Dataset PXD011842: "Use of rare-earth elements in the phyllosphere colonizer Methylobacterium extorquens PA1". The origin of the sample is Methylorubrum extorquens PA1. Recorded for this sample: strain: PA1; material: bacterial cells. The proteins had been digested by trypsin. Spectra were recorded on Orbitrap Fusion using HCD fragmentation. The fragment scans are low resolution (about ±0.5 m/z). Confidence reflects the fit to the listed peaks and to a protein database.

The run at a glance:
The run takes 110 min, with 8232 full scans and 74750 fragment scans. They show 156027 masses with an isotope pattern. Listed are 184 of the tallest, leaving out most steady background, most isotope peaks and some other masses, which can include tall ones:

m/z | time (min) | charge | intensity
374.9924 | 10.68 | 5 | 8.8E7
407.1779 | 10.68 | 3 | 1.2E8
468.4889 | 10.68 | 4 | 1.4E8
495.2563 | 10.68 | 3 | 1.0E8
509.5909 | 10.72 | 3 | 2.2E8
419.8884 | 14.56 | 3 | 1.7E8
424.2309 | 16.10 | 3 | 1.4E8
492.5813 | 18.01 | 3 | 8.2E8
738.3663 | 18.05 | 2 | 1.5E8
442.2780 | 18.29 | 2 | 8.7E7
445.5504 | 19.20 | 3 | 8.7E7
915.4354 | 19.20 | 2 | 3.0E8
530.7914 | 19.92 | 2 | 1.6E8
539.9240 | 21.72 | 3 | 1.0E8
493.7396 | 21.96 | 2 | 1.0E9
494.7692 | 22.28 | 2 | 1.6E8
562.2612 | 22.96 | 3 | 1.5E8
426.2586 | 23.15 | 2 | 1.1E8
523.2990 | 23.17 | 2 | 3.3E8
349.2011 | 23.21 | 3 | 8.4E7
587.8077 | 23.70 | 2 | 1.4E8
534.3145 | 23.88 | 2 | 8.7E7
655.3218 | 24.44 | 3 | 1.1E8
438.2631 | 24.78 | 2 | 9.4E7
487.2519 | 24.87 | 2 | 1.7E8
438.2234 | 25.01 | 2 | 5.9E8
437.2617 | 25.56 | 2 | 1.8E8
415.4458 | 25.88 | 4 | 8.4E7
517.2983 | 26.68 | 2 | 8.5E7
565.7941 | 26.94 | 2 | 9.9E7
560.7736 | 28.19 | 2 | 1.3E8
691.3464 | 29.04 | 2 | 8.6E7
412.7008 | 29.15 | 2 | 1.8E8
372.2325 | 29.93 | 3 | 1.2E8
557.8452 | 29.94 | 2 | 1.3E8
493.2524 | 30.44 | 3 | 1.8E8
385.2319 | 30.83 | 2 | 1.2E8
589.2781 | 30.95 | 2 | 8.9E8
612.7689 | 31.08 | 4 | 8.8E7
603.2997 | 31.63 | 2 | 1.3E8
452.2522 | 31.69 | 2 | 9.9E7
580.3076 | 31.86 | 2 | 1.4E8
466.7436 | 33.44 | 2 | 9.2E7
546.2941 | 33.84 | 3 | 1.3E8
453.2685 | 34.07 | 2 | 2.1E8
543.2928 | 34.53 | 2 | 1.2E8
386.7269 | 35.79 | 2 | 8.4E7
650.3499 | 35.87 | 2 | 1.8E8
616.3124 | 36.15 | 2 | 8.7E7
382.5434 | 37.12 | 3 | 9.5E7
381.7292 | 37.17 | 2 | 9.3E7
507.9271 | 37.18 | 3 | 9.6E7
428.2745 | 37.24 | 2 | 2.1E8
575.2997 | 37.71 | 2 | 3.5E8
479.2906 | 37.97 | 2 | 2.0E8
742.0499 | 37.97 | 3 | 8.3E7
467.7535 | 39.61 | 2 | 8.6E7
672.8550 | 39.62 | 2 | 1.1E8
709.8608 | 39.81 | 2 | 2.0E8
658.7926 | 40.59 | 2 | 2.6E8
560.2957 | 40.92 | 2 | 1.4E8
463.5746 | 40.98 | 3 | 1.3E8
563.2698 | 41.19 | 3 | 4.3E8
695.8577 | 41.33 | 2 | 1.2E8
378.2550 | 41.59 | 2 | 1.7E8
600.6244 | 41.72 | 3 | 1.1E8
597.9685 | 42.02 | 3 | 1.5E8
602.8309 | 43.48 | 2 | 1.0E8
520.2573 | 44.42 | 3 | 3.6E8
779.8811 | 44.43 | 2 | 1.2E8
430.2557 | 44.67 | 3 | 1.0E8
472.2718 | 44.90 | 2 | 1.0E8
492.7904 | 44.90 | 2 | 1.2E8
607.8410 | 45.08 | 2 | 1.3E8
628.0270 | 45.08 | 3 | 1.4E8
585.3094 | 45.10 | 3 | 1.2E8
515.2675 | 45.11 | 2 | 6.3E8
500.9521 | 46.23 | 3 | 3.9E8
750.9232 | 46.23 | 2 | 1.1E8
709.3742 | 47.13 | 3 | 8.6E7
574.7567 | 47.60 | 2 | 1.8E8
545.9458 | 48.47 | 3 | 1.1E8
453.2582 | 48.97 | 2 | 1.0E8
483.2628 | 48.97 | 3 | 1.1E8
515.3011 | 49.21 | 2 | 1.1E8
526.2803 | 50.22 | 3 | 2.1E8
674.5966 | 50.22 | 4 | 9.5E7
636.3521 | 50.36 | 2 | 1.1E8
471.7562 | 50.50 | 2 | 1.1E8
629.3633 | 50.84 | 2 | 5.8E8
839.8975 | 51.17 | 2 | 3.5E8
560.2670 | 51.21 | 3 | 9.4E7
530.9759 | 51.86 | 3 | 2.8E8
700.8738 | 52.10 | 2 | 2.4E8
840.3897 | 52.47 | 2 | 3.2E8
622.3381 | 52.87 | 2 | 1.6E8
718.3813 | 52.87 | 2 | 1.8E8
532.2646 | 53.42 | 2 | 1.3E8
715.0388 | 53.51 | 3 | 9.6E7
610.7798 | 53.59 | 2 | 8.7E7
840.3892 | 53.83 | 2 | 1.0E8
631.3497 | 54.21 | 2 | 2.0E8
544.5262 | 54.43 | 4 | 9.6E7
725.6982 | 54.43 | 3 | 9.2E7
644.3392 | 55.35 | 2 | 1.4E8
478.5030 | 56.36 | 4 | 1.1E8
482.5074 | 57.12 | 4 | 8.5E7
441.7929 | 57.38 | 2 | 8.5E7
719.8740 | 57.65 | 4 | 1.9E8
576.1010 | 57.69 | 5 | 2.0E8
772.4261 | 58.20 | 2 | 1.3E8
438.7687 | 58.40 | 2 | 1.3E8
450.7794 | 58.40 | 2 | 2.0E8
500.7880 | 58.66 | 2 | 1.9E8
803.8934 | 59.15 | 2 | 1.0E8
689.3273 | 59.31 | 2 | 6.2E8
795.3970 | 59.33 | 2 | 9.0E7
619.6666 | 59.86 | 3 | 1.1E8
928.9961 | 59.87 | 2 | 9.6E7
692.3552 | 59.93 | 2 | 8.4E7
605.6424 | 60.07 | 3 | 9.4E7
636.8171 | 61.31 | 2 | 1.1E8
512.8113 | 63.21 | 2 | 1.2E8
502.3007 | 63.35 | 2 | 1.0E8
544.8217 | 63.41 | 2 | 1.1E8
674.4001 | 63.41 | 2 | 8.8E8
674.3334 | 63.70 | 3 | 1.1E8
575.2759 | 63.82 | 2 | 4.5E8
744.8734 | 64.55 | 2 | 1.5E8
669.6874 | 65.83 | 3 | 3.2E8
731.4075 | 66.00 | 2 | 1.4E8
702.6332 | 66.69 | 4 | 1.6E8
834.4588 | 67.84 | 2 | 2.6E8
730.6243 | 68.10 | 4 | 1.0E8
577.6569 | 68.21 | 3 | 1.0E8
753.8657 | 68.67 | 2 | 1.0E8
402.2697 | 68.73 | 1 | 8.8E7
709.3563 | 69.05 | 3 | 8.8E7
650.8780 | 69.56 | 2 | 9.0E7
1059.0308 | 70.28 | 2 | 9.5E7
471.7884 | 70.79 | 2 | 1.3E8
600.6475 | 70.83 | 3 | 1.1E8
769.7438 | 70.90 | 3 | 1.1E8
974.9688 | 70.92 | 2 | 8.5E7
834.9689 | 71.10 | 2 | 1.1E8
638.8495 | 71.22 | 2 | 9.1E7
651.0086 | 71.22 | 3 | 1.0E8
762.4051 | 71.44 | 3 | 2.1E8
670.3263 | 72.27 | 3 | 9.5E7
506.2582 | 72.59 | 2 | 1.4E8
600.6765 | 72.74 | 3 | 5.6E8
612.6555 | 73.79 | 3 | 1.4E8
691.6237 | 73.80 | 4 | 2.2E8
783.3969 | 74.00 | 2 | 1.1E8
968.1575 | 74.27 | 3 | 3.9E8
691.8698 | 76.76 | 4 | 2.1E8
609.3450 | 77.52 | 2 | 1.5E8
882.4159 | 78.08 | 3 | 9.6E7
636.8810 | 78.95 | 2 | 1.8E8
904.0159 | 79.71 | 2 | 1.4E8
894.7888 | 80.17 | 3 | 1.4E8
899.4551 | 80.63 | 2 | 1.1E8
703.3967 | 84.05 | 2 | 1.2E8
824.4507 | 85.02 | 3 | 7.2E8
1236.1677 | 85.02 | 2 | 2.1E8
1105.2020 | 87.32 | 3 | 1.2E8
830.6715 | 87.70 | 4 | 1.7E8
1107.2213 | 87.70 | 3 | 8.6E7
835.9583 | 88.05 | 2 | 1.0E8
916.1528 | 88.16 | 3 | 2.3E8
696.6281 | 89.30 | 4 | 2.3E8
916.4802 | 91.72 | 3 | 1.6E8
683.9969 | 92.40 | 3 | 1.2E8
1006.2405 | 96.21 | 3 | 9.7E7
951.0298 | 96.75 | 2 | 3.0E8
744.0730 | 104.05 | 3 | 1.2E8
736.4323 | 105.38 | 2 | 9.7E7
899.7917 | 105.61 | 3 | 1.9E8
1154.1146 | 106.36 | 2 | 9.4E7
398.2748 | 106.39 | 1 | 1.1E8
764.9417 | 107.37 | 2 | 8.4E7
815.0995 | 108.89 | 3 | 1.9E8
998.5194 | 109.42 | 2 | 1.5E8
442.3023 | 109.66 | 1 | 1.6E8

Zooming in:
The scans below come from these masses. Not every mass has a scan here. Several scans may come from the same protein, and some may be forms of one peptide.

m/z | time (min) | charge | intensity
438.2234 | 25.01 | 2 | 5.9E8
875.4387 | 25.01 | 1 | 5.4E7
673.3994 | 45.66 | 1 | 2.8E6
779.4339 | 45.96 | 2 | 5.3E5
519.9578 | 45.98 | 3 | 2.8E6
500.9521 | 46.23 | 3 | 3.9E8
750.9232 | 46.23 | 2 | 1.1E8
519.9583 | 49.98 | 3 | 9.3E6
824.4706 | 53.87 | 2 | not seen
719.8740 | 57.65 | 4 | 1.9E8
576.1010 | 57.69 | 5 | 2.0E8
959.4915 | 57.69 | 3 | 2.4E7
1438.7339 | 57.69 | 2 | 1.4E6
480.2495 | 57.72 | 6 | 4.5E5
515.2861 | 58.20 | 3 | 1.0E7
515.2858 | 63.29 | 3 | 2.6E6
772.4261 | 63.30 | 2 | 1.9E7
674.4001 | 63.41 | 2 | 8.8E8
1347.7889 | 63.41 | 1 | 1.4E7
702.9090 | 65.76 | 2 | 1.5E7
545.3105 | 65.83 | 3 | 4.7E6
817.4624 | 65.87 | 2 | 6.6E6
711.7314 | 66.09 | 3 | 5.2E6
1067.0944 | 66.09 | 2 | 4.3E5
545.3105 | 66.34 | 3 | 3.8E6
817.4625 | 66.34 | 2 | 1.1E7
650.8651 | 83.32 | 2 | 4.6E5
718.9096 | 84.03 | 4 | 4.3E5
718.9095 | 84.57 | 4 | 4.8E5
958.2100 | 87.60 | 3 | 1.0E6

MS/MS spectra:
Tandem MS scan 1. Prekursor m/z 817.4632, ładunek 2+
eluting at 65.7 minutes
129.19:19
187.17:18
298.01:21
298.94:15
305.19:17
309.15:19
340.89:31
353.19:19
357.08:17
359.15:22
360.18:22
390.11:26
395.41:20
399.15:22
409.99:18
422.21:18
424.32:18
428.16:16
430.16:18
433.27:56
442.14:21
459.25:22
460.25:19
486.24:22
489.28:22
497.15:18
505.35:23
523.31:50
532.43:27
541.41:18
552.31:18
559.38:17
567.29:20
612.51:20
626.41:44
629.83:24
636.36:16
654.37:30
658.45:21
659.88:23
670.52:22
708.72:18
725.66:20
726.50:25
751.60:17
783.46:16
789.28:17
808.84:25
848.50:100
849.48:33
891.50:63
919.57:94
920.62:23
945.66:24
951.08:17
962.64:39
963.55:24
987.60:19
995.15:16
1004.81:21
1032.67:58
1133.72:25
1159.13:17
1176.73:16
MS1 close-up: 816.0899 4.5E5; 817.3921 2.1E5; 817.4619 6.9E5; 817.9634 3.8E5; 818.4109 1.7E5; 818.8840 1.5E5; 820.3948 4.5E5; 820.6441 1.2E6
Peptide call: no peptide assigned

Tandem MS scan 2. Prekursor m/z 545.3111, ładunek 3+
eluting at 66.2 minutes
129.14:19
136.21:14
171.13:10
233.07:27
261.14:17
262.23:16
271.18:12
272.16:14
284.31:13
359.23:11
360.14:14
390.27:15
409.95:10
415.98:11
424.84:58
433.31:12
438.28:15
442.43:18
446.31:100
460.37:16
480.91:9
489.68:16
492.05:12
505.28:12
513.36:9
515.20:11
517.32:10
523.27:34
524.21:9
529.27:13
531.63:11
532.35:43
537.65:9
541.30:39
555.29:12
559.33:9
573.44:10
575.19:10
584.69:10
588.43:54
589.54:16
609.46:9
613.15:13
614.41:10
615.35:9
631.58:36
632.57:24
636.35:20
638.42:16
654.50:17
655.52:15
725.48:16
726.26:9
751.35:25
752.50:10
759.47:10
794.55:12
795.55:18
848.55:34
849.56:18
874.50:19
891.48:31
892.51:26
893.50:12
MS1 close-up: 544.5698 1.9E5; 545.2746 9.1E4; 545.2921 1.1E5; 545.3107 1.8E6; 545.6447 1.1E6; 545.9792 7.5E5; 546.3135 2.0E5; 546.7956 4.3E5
Peptide call: VGSTLTIAPYVVK(carb)DK, 90%
Protein: Methanol dehydrogenase, alpha subunit (mxaF, A0A1P8QPB7, Methylorubrum extorquens)
Ion assignments:
ion	m/z
a(2) or y(1)-H2O	129.14
immonium Y	136.21
y(3)	433.31
y(7) 2+	446.31
y(4)	532.35
b(6)-H2O	541.30
b(6)	559.33
y(5)-NH3	614.41
y(5)	631.58
y(6)	794.55
y(7)	891.48

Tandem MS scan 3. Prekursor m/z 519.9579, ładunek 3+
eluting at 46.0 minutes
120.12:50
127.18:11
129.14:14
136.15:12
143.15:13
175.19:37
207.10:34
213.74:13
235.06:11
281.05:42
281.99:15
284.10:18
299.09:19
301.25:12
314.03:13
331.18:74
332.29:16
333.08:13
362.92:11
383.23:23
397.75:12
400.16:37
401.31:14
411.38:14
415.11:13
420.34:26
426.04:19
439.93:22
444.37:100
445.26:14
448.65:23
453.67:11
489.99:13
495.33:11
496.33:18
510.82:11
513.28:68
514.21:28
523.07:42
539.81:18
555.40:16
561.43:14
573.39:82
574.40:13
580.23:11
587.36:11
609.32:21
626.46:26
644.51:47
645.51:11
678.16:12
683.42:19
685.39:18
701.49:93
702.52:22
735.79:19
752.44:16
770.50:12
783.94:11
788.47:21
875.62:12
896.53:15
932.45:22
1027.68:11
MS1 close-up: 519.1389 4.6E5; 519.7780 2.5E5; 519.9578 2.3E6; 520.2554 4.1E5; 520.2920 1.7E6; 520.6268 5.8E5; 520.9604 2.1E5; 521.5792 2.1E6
Peptide call: (cam)-DKVIIGSSGAELGVR, 75%
Protein: Methanol dehydrogenase, alpha subunit (mxaF, A0A1P8QPB7, Methylorubrum extorquens), if the peptide is right
Ion assignments:
ion	m/z
y(1)	175.19
b(2)	301.25
y(3)	331.18
b(3)-NH3	383.23
b(3)	400.16
b(8)-H2O 2+	420.34
y(4)	444.37
y(4) isotope	445.26
b(4)-H2O	495.33
b(4)-NH3	496.33
b(4)	513.28
b(4) isotope	514.21
y(11) 2+	523.07
y(5)-H2O	555.40
y(5)	573.39
y(5) isotope	574.40
b(5)	626.46
y(6)	644.51
y(6) isotope	645.51
b(6)	683.42
y(7)	701.49
y(7) isotope	702.52
b(7)-H2O	752.44
b(7)	770.50
y(8)	788.47
y(9)	875.62
b(9)-H2O	896.53
y(10)	932.45

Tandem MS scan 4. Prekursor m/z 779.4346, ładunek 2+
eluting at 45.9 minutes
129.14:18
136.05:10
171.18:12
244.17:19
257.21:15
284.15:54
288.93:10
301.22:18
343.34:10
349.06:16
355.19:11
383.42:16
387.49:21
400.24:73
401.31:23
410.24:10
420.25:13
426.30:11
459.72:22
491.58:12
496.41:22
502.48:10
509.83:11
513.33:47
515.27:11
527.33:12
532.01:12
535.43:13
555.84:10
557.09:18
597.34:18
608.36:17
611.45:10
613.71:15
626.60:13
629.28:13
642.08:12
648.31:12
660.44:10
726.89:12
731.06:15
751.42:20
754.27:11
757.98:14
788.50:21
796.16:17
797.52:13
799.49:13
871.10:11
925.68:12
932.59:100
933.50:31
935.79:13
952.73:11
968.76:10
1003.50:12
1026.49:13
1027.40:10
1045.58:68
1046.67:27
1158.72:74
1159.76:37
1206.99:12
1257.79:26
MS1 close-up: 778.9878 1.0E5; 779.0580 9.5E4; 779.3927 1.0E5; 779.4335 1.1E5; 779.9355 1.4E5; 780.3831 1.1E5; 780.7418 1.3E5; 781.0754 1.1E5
Peptide call: (cam)-DKVIIGSSGAELGVR, 40%
Protein: Methanol dehydrogenase, alpha subunit (mxaF, A0A1P8QPB7, Methylorubrum extorquens), if the peptide is right
Ion assignments:
ion	m/z
y(2)-NH3	257.21
b(2)-NH3	284.15
b(2)	301.22
b(3)	400.24
b(3) isotope	401.31
y(4)-H2O	426.30
b(4)-NH3	496.41
b(4)	513.33
b(5)-H2O	608.36
b(5)	626.60
y(8)	788.50
y(10)	932.59
y(10) isotope	933.50
y(11)	1045.58
y(11) isotope	1046.67
y(12)	1158.72
y(12) isotope	1159.76
y(13)	1257.79

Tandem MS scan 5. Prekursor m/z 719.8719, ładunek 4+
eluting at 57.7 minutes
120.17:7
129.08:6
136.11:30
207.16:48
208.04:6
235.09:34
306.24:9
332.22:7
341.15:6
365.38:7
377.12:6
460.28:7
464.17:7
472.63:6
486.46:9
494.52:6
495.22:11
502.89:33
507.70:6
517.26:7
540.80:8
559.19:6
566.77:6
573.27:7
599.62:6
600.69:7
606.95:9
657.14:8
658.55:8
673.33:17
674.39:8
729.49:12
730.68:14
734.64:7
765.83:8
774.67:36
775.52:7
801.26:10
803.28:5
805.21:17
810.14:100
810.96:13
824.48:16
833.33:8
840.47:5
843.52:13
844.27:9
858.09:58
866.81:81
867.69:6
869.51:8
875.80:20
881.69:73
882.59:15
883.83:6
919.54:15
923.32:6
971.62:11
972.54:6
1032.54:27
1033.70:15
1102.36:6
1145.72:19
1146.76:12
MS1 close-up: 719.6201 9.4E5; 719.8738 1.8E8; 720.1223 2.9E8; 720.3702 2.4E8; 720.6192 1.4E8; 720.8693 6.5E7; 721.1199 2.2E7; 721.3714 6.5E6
Peptide call: AYATGPDKDLLLASDFNIKNPHYGQK, 99%
Protein: Methanol dehydrogenase, alpha subunit (mxaF, A0A1P8QPB7, Methylorubrum extorquens)
Ion assignments:
ion	m/z
immonium F	120.17
immonium Y	136.11
a(2)	207.16
b(2)	235.09
b(3)	306.24
y(3)	332.22
y(6) 2+	365.38
b(9) 2+	460.28
b(5)	464.17
y(8) 2+	486.46
y(4)	495.22
y(6)	729.49
y(13) 2+	774.67
y(21) 3+	805.21
y(14) 2+	810.14
y(22) 3+	824.48
y(7)	843.52
y(23) 3+	858.09
y(15) 2+	866.81
y(24) 3+	881.69
b(9)	919.54
y(16) 2+	923.32
y(8)	971.62
y(8) isotope	972.54
b(10)	1032.54
b(10) isotope	1033.70
b(11)	1145.72
b(11) isotope	1146.76

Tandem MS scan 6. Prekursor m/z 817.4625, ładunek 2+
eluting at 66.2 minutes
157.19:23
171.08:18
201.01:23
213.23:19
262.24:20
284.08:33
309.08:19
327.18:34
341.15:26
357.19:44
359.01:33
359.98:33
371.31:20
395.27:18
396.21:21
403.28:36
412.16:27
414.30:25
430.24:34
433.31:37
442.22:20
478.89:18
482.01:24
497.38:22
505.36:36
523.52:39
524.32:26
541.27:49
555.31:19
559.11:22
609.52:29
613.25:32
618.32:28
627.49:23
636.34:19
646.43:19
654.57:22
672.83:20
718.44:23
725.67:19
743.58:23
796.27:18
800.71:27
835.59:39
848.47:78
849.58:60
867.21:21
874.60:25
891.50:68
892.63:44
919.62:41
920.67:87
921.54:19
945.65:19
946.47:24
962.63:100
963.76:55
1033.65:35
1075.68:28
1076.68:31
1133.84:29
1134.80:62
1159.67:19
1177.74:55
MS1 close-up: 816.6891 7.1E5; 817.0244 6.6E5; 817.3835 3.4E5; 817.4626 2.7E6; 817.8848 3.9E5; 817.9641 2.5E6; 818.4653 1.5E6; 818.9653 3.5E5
Peptide call: VGSTLTIAPYVVK(carb)DK, 40%
Protein: Methanol dehydrogenase, alpha subunit (mxaF, A0A1P8QPB7, Methylorubrum extorquens), if the peptide is right
Ion assignments:
ion	m/z
b(2)	157.19
y(2)	262.24
b(4)-H2O	327.18
y(3)	433.31
y(8) 2+	482.01
b(6)-H2O	541.27
b(6)	559.11
b(7)-H2O	654.57
b(8)	743.58
y(7)-NH3	874.60
y(7)	891.50
y(7) isotope	892.63
y(8)-NH3	945.65
y(8)	962.63
y(8) isotope	963.76
y(9)	1075.68
y(10)-NH3	1159.67

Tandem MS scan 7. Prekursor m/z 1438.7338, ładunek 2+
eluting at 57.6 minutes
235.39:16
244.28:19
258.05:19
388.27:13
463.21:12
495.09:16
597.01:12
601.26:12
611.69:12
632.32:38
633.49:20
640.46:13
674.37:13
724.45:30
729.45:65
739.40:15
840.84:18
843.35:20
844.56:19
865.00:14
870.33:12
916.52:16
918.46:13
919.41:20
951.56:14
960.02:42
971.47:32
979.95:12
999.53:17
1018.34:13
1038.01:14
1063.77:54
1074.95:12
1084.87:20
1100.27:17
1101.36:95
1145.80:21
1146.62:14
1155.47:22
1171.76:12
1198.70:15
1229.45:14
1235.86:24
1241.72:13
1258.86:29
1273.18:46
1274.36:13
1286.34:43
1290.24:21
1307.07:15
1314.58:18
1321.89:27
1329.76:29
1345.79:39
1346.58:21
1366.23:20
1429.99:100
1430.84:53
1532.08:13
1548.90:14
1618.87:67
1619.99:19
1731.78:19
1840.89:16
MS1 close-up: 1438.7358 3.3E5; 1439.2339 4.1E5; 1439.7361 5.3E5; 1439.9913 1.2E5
Same neutral mass as scan 5, at another charge and at about the same time. Shared peaks include that scan's b(2), b(9), b(11), y(4), y(6), y(7) and y(8).
Peptide call: AYATGPDKDLLLASDFNIKNPHYGQK, 99%
Protein: Methanol dehydrogenase, alpha subunit (mxaF, A0A1P8QPB7, Methylorubrum extorquens)
Ion assignments:
ion	m/z
b(2)	235.39
y(4)	495.09
y(5)	632.32
y(5) isotope	633.49
y(6)	729.45
y(7)	843.35
b(9)	919.41
y(8)	971.47
y(17) 2+	979.95
y(9)	1084.87
y(19) 2+	1101.36
b(11)	1145.80
b(11) isotope	1146.62
y(10)	1198.70
y(22) 2+	1235.86
b(12)-NH3	1241.72
b(12)	1258.86
b(23) 2+	1273.18
y(23) 2+	1286.34
y(24) 2+	1321.89
b(13)	1329.76
y(11)	1345.79
precursor-H2O 2+	1429.99
b(15)	1532.08
y(14)	1618.87
y(14) isotope	1619.99
y(15)	1731.78

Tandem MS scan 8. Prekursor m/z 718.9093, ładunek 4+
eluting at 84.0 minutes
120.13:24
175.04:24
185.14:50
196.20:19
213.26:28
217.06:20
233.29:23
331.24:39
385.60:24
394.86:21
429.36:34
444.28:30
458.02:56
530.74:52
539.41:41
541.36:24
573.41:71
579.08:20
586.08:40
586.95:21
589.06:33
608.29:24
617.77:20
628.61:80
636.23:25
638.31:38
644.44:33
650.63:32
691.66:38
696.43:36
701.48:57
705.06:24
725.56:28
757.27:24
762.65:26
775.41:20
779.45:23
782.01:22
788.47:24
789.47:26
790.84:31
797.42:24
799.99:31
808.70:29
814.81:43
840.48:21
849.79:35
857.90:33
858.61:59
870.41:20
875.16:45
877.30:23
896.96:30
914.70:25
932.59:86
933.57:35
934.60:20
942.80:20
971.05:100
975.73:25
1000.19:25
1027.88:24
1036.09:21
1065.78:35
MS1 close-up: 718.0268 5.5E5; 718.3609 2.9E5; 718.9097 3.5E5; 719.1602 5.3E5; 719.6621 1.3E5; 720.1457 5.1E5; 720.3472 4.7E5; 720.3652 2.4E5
Peptide call: (carb)-VGSTLTIAPYVVKDKVIIGSSGAELGVR, 35%; VGSTLTIAPYVVKDK(carb)VIIGSSGAELGVR, 15%
The peaks do not settle the modification site.
Protein: Methanol dehydrogenase, alpha subunit (mxaF, A0A1P8QPB7, Methylorubrum extorquens), if the peptide is right
Ion assignments for the first candidate:
ion	m/z
y(1)	175.04
y(3)	331.24
y(8) 2+	394.86
y(4)	444.28
b(15) 3+	539.41
y(5)	573.41
y(6)	644.44
y(7)	701.48
y(8)	788.47
b(15) 2+	808.70
y(16) 2+	814.81
b(16) 2+	857.90
y(10)	932.59
y(10) isotope	933.57
b(18) 2+	971.05

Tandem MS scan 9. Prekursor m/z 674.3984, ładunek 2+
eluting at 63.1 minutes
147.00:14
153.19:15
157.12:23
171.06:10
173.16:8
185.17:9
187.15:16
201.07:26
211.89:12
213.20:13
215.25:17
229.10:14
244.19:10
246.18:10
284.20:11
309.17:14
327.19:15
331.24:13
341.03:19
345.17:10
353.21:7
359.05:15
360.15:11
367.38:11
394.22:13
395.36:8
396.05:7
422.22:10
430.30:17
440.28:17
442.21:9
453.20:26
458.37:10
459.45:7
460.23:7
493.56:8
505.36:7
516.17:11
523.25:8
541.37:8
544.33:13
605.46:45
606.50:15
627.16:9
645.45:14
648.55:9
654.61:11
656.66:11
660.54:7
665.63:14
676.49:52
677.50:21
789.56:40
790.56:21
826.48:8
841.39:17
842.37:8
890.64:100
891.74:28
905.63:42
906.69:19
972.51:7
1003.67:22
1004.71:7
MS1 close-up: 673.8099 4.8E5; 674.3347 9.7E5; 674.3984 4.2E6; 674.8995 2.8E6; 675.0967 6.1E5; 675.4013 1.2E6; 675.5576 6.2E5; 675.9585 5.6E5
Peptide call: VGSTLTIAPYVVK, 99%
Protein: Methanol dehydrogenase, alpha subunit (mxaF, A0A1P8QPB7, Methylorubrum extorquens)
Ion assignments:
ion	m/z
b(2)	157.12
b(3)	244.19
y(2)	246.18
b(4)-H2O	327.19
b(4)	345.17
a(5)	430.30
b(5)-H2O	440.28
b(5)	458.37
b(6)-H2O	541.37
y(5)	605.46
y(5) isotope	606.50
precursor-H2O 2+	665.63
y(6)	676.49
y(6) isotope	677.50
y(7)	789.56
y(7) isotope	790.56
y(8)	890.64
y(8) isotope	891.74
y(9)	1003.67
y(9) isotope	1004.71

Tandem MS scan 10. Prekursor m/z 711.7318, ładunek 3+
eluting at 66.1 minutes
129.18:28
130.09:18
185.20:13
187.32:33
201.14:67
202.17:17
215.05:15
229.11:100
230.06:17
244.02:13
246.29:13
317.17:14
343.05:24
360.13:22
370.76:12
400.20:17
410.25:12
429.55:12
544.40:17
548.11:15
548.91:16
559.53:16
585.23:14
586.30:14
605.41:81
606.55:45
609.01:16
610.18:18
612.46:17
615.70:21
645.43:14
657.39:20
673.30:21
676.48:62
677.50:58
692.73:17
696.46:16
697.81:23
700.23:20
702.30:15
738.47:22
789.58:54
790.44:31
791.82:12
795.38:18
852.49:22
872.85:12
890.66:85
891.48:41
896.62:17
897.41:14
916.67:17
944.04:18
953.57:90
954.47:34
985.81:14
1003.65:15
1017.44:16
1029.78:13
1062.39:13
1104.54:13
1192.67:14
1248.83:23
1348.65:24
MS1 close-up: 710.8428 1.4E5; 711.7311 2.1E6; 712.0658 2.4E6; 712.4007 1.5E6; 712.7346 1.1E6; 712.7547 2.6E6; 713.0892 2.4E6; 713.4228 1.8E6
Compared with scan 9, this peptide measures about 785.39 Da heavier. Recurring here: that scan's y(2), y(5), y(6), y(7), y(8) and y(9).
Peptide call: VENSDIKVGSTLTIAPYVVK, 99%
Protein: Methanol dehydrogenase, alpha subunit (mxaF, A0A1P8QPB7, Methylorubrum extorquens)
Ion assignments:
ion	m/z
y(1)-H2O	129.18
a(2)	201.14
b(2)	229.11
y(2)	246.29
y(5)	605.41
y(6)	676.48
y(14) 2+	738.47
y(7)	789.58
y(7) isotope	790.44
y(15) 2+	795.38
y(16) 2+	852.49
y(8)	890.66
y(8) isotope	891.48
y(9)	1003.65
y(12)	1248.83

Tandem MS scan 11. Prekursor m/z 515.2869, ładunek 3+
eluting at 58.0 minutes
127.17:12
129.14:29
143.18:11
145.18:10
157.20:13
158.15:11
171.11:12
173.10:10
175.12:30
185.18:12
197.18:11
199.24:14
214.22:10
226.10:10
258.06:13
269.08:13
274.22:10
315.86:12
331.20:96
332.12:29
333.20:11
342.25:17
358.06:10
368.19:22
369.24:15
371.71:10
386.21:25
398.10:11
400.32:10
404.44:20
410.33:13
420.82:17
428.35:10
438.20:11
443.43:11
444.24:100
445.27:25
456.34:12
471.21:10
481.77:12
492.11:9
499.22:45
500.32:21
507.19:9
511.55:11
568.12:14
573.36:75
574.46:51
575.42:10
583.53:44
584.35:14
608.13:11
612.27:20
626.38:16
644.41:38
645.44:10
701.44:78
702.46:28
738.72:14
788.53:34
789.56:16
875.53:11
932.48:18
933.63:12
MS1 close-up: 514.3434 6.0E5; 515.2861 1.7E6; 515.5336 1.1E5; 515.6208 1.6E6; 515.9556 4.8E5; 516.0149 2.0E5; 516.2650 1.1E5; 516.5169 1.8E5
Peptide call: DK(carb)VIIGSSGAELGVR, 50%; (carb)-DKVIIGSSGAELGVR, 40%
The peaks do not settle the modification site.
Protein: Methanol dehydrogenase, alpha subunit (mxaF, A0A1P8QPB7, Methylorubrum extorquens)
Ion assignments for the first candidate:
ion	m/z
y(1)	175.12
b(2)-H2O	269.08
y(2)	274.22
y(3)	331.20
b(3)-H2O	368.19
b(3)	386.21
y(9) 2+	438.20
y(4)	444.24
y(4) isotope	445.27
b(4)	499.22
y(5)	573.36
y(6)-H2O	626.38
y(6)	644.41
y(6) isotope	645.44
y(7)	701.44
y(7) isotope	702.46
y(8)	788.53
y(8) isotope	789.56
y(9)	875.53
y(10)	932.48
y(10) isotope	933.63

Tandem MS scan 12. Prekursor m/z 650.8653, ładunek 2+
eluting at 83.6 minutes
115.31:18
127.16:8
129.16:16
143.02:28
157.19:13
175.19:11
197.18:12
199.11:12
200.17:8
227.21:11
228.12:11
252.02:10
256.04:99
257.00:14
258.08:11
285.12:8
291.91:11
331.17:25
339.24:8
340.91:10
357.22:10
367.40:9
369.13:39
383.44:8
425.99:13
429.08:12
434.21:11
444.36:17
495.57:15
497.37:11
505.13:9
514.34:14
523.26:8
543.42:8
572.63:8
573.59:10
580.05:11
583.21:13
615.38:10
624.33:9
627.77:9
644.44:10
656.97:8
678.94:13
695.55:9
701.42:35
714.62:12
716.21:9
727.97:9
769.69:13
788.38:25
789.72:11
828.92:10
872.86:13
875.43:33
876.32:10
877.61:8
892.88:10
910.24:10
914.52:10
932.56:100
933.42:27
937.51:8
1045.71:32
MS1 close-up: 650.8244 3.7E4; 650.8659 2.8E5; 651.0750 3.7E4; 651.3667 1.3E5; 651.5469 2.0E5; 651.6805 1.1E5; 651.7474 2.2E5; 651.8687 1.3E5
Peptide call: (carb)-VIIGSSGAELGVR, 90%
Protein: Methanol dehydrogenase, alpha subunit (mxaF, A0A1P8QPB7, Methylorubrum extorquens)
Ion assignments:
ion	m/z
b(1)	143.02
y(1)	175.19
b(2)	256.04
y(3)	331.17
b(3)	369.13
y(4)	444.36
y(11) 2+	523.26
y(12) 2+	580.05
y(6)	644.44
y(7)	701.42
y(8)	788.38
y(9)	875.43
y(9) isotope	876.32
y(10)	932.56
y(10) isotope	933.42
y(11)	1045.71

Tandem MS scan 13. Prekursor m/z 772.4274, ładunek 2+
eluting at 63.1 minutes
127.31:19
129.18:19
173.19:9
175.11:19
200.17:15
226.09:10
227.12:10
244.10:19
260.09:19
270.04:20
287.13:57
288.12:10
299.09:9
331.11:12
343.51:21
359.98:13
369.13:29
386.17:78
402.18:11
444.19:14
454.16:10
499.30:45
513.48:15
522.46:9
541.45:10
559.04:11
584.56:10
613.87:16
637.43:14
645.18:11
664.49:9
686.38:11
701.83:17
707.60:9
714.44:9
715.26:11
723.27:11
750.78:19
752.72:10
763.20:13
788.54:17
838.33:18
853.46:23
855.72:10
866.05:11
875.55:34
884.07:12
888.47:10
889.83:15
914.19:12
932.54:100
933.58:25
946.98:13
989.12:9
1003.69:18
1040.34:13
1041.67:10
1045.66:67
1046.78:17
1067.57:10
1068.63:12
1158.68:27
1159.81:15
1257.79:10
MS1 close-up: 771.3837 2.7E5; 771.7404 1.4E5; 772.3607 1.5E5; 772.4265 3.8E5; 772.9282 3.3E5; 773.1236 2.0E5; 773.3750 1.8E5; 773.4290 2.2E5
Compared with scan 12, this peptide measures about 243.12 Da heavier. Recurring here: scan 12's y(1), y(3), y(4), y(8), y(9), y(10) and y(11). Moved by the same mass: that scan's b(1) to 386.17 (b(3) here), b(2) to 499.30 (b(4) here).
Peptide call: (carb)-DKVIIGSSGAELGVR, 60%; DK(carb)VIIGSSGAELGVR, 30%
The peaks do not settle the modification site.
Protein: Methanol dehydrogenase, alpha subunit (mxaF, A0A1P8QPB7, Methylorubrum extorquens)
Ion assignments for the first candidate:
ion	m/z
y(1)	175.11
b(2)-NH3	270.04
b(2)	287.13
y(3)	331.11
b(3)-NH3	369.13
b(3)	386.17
y(4)	444.19
b(4)	499.30
a(5)	584.56
y(8)	788.54
y(9)	875.55
y(10)	932.54
y(10) isotope	933.58
y(11)	1045.66
y(11) isotope	1046.78
y(12)	1158.68
y(12) isotope	1159.81
y(13)	1257.79

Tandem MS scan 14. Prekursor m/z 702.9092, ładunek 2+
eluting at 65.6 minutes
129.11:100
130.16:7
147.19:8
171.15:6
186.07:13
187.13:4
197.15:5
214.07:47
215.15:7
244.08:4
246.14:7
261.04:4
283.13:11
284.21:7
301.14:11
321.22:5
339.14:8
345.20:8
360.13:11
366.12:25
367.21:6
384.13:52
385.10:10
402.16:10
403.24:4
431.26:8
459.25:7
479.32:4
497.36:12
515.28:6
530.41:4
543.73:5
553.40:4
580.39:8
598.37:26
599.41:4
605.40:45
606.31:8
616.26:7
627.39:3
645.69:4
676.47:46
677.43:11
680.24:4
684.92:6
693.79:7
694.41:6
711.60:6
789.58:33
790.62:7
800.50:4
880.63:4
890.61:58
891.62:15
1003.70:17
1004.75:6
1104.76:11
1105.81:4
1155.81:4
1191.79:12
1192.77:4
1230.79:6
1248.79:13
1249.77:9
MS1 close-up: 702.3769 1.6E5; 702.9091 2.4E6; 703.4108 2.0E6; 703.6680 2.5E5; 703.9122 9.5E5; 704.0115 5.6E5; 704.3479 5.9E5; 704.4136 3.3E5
Relative to scan 9, this peptide measures about 57.02 Da heavier. The peaks in common include scan 9's y(2), y(5), y(6), y(7), y(8) and y(9). Shifted by that mass: scan 9's b(2) to 214.07, b(3) to 301.14, b(4) to 402.16, b(5) to 515.28.
Peptide call: (cam)-VGSTLTIAPYVVK, 75%
Protein: Methanol dehydrogenase, alpha subunit (mxaF, A0A1P8QPB7, Methylorubrum extorquens), if the peptide is right
Ion assignments:
ion	m/z
a(1)	129.11
y(1)	147.19
a(2)	186.07
b(2)-NH3	197.15
b(2)	214.07
y(2)	246.14
b(3)-H2O	283.13
b(3)	301.14
y(3)	345.20
b(4)-H2O	384.13
b(4)-H2O isotope	385.10
b(4)	402.16
b(5)-H2O	497.36
b(5)	515.28
b(6)-H2O	598.37
y(5)	605.40
y(5) isotope	606.31
y(6)	676.47
y(6) isotope	677.43
b(7)-H2O	711.60
y(7)	789.58
y(7) isotope	790.62
b(8)	800.50
y(8)	890.61
y(8) isotope	891.62
y(9)	1003.70
y(9) isotope	1004.75
y(10)	1104.76
y(10) isotope	1105.81
y(11)	1191.79
y(11) isotope	1192.77
y(12)	1248.79
y(12) isotope	1249.77

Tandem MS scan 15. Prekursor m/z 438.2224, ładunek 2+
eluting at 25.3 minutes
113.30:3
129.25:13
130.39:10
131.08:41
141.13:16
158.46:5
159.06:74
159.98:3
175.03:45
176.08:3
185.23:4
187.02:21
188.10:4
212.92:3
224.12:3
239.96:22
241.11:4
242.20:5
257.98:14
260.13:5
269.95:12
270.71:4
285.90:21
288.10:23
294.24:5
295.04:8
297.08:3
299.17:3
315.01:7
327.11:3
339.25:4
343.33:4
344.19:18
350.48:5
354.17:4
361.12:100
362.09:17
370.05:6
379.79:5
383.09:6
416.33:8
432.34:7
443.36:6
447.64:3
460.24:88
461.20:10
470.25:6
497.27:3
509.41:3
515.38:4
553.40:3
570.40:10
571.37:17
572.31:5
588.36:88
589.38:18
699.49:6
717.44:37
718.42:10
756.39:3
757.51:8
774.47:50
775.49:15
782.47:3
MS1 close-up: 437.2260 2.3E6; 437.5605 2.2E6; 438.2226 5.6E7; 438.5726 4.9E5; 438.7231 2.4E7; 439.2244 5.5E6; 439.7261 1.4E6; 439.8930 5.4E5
Peptide call: TGEQVWR, 99%
Protein: Methanol dehydrogenase, alpha subunit (mxaF, A0A1P8QPB7, Methylorubrum extorquens)
Ion assignments:
ion	m/z
a(2)	131.08
b(2)-H2O	141.13
y(1)	175.03
a(3)	260.13
b(3)-H2O	269.95
b(3)	288.10
y(2)-NH3	344.19
y(2)	361.12
y(2) isotope	362.09
b(4)	416.33
y(3)	460.24
y(3) isotope	461.20
b(5)-H2O	497.27
b(5)	515.38
y(4)-NH3	571.37
y(4)-NH3 isotope	572.31
y(4)	588.36
y(4) isotope	589.38
y(5)	717.44
y(5) isotope	718.42
y(6)-H2O	756.39
y(6)	774.47
y(6) isotope	775.49

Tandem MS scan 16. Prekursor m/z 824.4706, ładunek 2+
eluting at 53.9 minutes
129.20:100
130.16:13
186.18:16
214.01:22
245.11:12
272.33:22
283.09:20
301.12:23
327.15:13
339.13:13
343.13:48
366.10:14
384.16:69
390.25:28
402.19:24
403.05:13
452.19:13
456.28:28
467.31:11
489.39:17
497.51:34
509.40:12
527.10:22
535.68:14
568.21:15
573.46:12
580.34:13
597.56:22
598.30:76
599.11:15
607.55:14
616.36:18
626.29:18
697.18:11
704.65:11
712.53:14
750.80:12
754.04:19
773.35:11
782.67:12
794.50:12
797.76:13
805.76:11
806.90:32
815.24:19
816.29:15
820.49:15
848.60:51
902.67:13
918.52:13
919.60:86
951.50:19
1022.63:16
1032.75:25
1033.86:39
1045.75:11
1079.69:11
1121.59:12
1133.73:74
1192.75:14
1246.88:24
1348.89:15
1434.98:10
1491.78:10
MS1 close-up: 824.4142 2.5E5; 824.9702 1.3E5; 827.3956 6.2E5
Peptide call: (cam)-VGSTLTIAPYVVKDK, 85%
Protein: Methanol dehydrogenase, alpha subunit (mxaF, A0A1P8QPB7, Methylorubrum extorquens)
Ion assignments:
ion	m/z
a(1)	129.20
a(2)	186.18
b(2)	214.01
y(2)-NH3	245.11
b(3)-H2O	283.09
b(3)	301.12
b(4)-H2O	384.16
y(3)	390.25
b(4)	402.19
y(4)	489.39
b(5)-H2O	497.51
b(6)-H2O	598.30
b(6)-H2O isotope	599.11
b(6)	616.36
y(7)	848.60
y(8)	919.60
y(9)	1032.75
y(10)	1133.73
y(11)	1246.88
y(13)	1434.98
y(14)	1491.78

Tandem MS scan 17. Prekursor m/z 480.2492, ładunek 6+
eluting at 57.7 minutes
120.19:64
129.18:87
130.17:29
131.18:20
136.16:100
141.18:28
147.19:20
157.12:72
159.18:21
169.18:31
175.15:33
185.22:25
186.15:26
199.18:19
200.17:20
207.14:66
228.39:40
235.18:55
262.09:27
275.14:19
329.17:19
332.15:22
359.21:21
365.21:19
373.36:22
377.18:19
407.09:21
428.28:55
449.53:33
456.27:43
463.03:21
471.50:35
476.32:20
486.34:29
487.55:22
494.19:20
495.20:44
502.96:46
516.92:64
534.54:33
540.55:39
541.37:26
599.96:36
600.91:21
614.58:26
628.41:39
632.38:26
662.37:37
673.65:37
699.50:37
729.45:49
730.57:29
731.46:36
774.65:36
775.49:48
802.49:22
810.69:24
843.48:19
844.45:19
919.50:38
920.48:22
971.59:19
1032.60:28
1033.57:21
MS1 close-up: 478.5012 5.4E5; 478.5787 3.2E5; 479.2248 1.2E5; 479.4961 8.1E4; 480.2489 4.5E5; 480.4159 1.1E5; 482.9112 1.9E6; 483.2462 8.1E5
Same neutral mass as scan 7, at another charge and at about the same time. The peaks in common include that scan's b(2), b(9), y(4), y(5), y(6), y(7) and y(8).
Peptide call: AYATGPDKDLLLASDFNIKNPHYGQK, 99%
Protein: Methanol dehydrogenase, alpha subunit (mxaF, A0A1P8QPB7, Methylorubrum extorquens)
Ion assignments:
ion	m/z
immonium F	120.19
y(1)-H2O	129.18
immonium Y	136.16
y(1)	147.19
a(2)	207.14
b(2)	235.18
y(2)	275.14
y(3)	332.15
y(6) 2+	365.21
b(4)	407.09
y(8) 2+	486.34
y(4)	495.20
b(10) 2+ or y(13) 3+	516.92
y(14) 3+	540.55
y(10) 2+	599.96
y(5)	632.38
y(11) 2+	673.65
y(6)	729.45
y(6) isotope	730.57
y(13) 2+	774.65
y(7)	843.48
b(9)	919.50
b(9) isotope	920.48
y(8)	971.59
b(10)	1032.60
b(10) isotope	1033.57

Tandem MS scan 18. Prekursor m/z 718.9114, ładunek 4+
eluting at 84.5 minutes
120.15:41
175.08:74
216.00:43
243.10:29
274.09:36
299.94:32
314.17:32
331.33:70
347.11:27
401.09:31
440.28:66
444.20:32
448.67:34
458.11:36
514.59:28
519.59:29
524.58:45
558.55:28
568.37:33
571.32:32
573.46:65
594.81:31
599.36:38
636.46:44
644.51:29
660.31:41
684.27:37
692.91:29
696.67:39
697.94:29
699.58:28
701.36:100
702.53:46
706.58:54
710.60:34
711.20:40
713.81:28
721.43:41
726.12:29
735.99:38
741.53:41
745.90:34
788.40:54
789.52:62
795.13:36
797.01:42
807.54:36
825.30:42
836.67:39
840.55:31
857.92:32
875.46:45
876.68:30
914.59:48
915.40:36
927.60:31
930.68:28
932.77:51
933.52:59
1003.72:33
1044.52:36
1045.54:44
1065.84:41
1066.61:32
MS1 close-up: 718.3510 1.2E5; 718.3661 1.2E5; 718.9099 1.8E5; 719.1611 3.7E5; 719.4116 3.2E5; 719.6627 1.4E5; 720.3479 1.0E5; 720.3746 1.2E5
Peptide call: VGSTLTIAPYVVK(carb)DKVIIGSSGAELGVR, 30%; VGSTLTIAPYVVKDK(carb)VIIGSSGAELGVR, 25%; (carb)-VGSTLTIAPYVVKDKVIIGSSGAELGVR, 20%
The peaks do not settle the modification site.
Protein: Methanol dehydrogenase, alpha subunit (mxaF, A0A1P8QPB7, Methylorubrum extorquens), if the peptide is right
Ion assignments for the first candidate:
ion	m/z
y(1)	175.08
y(2)	274.09
y(3)	331.33
b(5)-H2O	440.28
y(4)	444.20
y(5)	573.46
y(6)	644.51
y(7)	701.36
y(7) isotope	702.53
y(8)	788.40
y(16) 2+	836.67
b(9)	840.55
b(16) 2+	857.92
y(9)	875.46
b(17) 2+	914.59
y(11)	1045.54
y(20) 2+	1065.84

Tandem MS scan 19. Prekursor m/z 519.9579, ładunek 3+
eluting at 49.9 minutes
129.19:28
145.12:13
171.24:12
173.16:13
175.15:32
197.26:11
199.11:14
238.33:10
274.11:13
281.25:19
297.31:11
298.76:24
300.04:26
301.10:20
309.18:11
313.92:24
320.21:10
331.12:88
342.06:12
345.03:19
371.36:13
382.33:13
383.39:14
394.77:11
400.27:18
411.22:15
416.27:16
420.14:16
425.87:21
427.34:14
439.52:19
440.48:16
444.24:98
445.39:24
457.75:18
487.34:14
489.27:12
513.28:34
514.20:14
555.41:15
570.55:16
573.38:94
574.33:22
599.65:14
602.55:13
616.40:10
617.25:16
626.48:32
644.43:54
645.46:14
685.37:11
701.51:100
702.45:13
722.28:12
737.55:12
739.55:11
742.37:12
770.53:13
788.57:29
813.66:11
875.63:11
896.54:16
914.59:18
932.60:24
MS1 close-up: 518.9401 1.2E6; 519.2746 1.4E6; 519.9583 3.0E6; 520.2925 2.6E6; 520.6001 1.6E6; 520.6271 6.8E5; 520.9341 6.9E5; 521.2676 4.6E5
Relative to scan 12, this peptide measures about 257.14 Da heavier. The peaks in common include that scan's y(1), y(3), y(4), y(6), y(7), y(8), y(9) and y(10). Shifted by that mass: that scan's b(1) to 400.27 (b(3) here), b(2) to 513.28 (b(4) here), b(3) to 626.48 (b(5) here).
Peptide call: (cam)-DKVIIGSSGAELGVR, 75%
Protein: Methanol dehydrogenase, alpha subunit (mxaF, A0A1P8QPB7, Methylorubrum extorquens), if the peptide is right
Ion assignments:
ion	m/z
a(1)	145.12
b(1)	173.16
y(1)	175.15
y(2)	274.11
y(3)	331.12
b(3)-H2O	382.33
y(8) 2+	394.77
b(3)	400.27
y(4)-NH3	427.34
y(4)	444.24
y(4) isotope	445.39
b(9) 2+ or y(10)-H2O 2+	457.75
b(4)	513.28
y(5)-H2O	555.41
y(5)	573.38
y(5) isotope	574.33
b(5)	626.48
y(6)	644.43
y(6) isotope	645.46
y(7)	701.51
y(7) isotope	702.45
b(7)	770.53
y(8)	788.57
y(9)	875.63
b(9)	914.59
y(10)	932.60

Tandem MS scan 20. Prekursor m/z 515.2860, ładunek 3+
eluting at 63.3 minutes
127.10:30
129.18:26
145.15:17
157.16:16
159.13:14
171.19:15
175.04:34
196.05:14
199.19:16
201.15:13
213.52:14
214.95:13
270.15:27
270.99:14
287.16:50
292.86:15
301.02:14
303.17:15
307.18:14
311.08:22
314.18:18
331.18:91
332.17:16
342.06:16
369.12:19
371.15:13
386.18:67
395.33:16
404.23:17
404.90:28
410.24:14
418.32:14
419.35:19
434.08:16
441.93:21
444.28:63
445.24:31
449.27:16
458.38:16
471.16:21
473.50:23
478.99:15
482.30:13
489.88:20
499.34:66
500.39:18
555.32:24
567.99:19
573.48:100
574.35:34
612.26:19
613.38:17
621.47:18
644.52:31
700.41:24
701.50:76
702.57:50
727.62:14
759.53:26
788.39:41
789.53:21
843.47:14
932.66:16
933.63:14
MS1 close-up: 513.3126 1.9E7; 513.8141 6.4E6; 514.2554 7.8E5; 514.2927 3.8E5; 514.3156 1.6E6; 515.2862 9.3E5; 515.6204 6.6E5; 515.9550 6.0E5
Relative to scan 12, the neutral mass is about 243.12 Da heavier. Recurring here: scan 12's y(1), y(3), y(4), y(6), y(7) and y(8). Shifted by that mass: that scan's b(1) to 386.18 (b(3) here), b(2) to 499.34 (b(4) here).
Peptide call: (carb)-DKVIIGSSGAELGVR, 80%; DK(carb)VIIGSSGAELGVR, 10%
The peaks do not settle the modification site.
Protein: Methanol dehydrogenase, alpha subunit (mxaF, A0A1P8QPB7, Methylorubrum extorquens)
Ion assignments for the first candidate:
ion	m/z
b(1)	159.13
y(1)	175.04
b(2)-NH3	270.15
b(2)	287.16
y(3)-NH3	314.18
y(3)	331.18
b(3)	386.18
b(9)-H2O 2+	441.93
y(4)	444.28
b(4)-NH3	482.30
b(4)	499.34
b(4) isotope	500.39
y(5)-H2O	555.32
y(5)	573.48
y(5) isotope	574.35
y(6)	644.52
y(7)	701.50
y(8)	788.39
y(8) isotope	789.53
b(8)	843.47

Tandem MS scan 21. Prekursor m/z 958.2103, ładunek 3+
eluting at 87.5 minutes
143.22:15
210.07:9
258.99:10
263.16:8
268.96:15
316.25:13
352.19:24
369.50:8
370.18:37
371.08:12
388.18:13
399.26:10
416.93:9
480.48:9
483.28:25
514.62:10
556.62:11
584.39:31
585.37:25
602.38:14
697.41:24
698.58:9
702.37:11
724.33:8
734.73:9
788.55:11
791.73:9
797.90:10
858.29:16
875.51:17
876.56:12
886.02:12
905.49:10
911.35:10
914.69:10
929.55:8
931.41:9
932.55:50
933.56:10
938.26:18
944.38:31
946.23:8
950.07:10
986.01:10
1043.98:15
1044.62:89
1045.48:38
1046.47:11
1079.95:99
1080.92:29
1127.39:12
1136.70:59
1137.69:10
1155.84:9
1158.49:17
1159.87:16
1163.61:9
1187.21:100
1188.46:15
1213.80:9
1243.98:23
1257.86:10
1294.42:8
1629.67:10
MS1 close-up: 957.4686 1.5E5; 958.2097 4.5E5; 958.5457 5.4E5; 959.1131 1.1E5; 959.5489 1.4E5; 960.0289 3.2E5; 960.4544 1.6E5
Peptide call: (carb)-VGSTLTIAPYVVKDKVIIGSSGAELGVR, 40%
Protein: Methanol dehydrogenase, alpha subunit (mxaF, A0A1P8QPB7, Methylorubrum extorquens), if the peptide is right
Ion assignments:
ion	m/z
b(1)	143.22
b(4)-H2O	370.18
b(4)-H2O isotope	371.08
b(4)	388.18
b(5)-H2O	483.28
b(6)-H2O	584.39
b(6)	602.38
b(7)-H2O	697.41
b(7)-H2O isotope	698.58
y(8)	788.55
y(23) 3+	791.73
b(16) 2+	858.29
y(9)	875.51
y(9) isotope	876.56
y(10)	932.55
y(10) isotope	933.56
y(20) 2+	1043.98
y(21) 2+	1079.95
y(12)	1158.49
y(13)	1257.86

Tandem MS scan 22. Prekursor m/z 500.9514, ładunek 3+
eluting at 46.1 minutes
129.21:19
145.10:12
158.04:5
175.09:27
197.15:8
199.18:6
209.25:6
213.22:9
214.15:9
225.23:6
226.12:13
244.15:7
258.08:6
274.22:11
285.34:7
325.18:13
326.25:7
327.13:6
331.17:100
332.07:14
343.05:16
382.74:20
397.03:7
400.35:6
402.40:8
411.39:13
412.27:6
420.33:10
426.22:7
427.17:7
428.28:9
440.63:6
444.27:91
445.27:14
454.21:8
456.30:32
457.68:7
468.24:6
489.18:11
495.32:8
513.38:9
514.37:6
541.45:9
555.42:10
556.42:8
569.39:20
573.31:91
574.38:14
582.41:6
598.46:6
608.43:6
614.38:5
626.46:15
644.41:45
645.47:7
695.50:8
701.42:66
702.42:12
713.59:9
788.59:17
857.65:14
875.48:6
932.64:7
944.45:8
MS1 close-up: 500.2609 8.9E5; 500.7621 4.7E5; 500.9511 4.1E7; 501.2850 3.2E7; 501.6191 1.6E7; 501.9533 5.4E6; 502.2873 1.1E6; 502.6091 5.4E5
Compared with scan 12, the neutral mass is about 200.12 Da heavier. Shared peaks include scan 12's y(1), y(3), y(4), y(6), y(7), y(8), y(9) and y(10). Shifted by that mass: scan 12's b(2) to 456.30 (b(4) here), b(3) to 569.39 (b(5) here).
Peptide call: DKVIIGSSGAELGVR, 99%
Protein: Methanol dehydrogenase, alpha subunit (mxaF, A0A1P8QPB7, Methylorubrum extorquens)
Ion assignments:
ion	m/z
y(1)-NH3	158.04
y(1)	175.09
b(2)-H2O	226.12
b(2)	244.15
y(2)	274.22
b(5) 2+	285.34
b(3)-H2O	325.18
y(3)	331.17
b(3) or y(7)-NH3 2+	343.05
b(9)-H2O 2+	420.33
y(4)-H2O	426.22
a(4)	428.28
y(4)	444.27
y(4) isotope	445.27
b(4)	456.30
a(5)	541.45
y(5)-H2O	555.42
b(5)	569.39
y(5)	573.31
y(5) isotope	574.38
a(6)	598.46
b(6)-H2O	608.43
b(13) 2+	614.38
b(6)	626.46
y(6)	644.41
y(6) isotope	645.47
b(7)-H2O	695.50
y(7)	701.42
y(7) isotope	702.42
b(7)	713.59
y(8)	788.59
b(9)	857.65
y(9)	875.48
y(10)	932.64

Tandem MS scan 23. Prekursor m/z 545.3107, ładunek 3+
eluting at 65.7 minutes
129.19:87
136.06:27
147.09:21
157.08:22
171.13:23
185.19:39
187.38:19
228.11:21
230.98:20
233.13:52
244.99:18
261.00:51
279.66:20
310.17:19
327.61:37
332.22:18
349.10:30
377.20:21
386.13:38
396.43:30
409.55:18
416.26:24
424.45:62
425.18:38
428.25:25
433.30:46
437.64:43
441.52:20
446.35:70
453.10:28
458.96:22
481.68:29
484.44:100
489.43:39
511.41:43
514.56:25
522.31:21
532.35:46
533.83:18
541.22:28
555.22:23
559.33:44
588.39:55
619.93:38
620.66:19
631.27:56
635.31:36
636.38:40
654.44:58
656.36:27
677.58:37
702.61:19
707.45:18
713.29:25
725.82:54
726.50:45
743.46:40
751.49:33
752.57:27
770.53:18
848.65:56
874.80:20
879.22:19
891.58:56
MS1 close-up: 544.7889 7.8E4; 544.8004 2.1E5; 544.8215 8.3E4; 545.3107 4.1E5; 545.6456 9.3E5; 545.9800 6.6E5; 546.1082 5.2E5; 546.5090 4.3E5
The same precursor as scan 2 and at about the same time. Recurring here: that scan's b(6), y(3), y(4), y(5), y(7) and y(7) 2+.
Peptide call: VGSTLTIAPYVVK(carb)DK, 90%
Protein: Methanol dehydrogenase, alpha subunit (mxaF, A0A1P8QPB7, Methylorubrum extorquens)
Ion assignments:
ion	m/z
a(2) or y(1)-H2O	129.19
immonium Y	136.06
y(1)	147.09
b(2)	157.08
y(3)-NH3	416.26
y(3)	433.30
y(7) 2+	446.35
y(8) 2+	481.68
y(4)	532.35
b(6)	559.33
y(5)	631.27
b(8)	743.46
y(7)	891.58

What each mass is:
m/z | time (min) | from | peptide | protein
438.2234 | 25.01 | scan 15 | TGEQVWR | mxaF
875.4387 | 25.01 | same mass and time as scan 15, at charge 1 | TGEQVWR | mxaF
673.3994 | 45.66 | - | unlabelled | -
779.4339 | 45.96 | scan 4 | (cam)-DKVIIGSSGAELGVR (only a guess) | mxaF, if the peptide is right
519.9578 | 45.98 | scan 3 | (cam)-DKVIIGSSGAELGVR (uncertain) | mxaF, if the peptide is right
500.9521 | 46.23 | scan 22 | DKVIIGSSGAELGVR | mxaF
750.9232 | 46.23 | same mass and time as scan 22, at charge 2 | DKVIIGSSGAELGVR | mxaF
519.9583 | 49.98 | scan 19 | (cam)-DKVIIGSSGAELGVR (uncertain) | mxaF, if the peptide is right
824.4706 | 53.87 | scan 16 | (cam)-VGSTLTIAPYVVKDK | mxaF
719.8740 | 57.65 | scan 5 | AYATGPDKDLLLASDFNIKNPHYGQK | mxaF
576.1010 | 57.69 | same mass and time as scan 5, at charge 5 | AYATGPDKDLLLASDFNIKNPHYGQK | mxaF
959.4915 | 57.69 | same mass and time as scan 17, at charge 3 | AYATGPDKDLLLASDFNIKNPHYGQK | mxaF
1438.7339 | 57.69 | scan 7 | AYATGPDKDLLLASDFNIKNPHYGQK | mxaF
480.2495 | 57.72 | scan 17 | AYATGPDKDLLLASDFNIKNPHYGQK | mxaF
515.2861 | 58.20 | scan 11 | DK(carb)VIIGSSGAELGVR (site uncertain) | mxaF
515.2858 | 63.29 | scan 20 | (carb)-DKVIIGSSGAELGVR (site uncertain) | mxaF
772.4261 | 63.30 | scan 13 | (carb)-DKVIIGSSGAELGVR (site uncertain) | mxaF
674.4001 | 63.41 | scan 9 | VGSTLTIAPYVVK | mxaF
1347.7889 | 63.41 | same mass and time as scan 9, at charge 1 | VGSTLTIAPYVVK | mxaF
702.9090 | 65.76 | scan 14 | (cam)-VGSTLTIAPYVVK (uncertain) | mxaF, if the peptide is right
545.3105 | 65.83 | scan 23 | VGSTLTIAPYVVK(carb)DK | mxaF
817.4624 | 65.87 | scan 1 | unlabelled | -
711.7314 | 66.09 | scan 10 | VENSDIKVGSTLTIAPYVVK | mxaF
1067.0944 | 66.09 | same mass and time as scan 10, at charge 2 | VENSDIKVGSTLTIAPYVVK | mxaF
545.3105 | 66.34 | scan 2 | VGSTLTIAPYVVK(carb)DK | mxaF
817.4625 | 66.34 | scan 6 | VGSTLTIAPYVVK(carb)DK (only a guess) | mxaF, if the peptide is right
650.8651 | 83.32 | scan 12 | (carb)-VIIGSSGAELGVR | mxaF
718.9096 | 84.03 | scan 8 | (carb)-VGSTLTIAPYVVKDKVIIGSSGAELGVR (only a guess) | mxaF, if the peptide is right
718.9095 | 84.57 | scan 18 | VGSTLTIAPYVVK(carb)DKVIIGSSGAELGVR (only a guess) | mxaF, if the peptide is right
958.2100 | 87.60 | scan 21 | (carb)-VGSTLTIAPYVVKDKVIIGSSGAELGVR (only a guess) | mxaF, if the peptide is right

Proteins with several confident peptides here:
- Scans 2, 5, 7, 9, 10, 11, 12, 13, 15, 16, 17, 20, 22 and 23: 7 peptides of Methanol dehydrogenase, alpha subunit (mxaF, A0A1P8QPB7, Methylorubrum extorquens). These scans cover residues 174-208 and 218-250 of its 626 residues. Scans 3, 4, 6, 8, 14, 18, 19 and 21 may belong here too.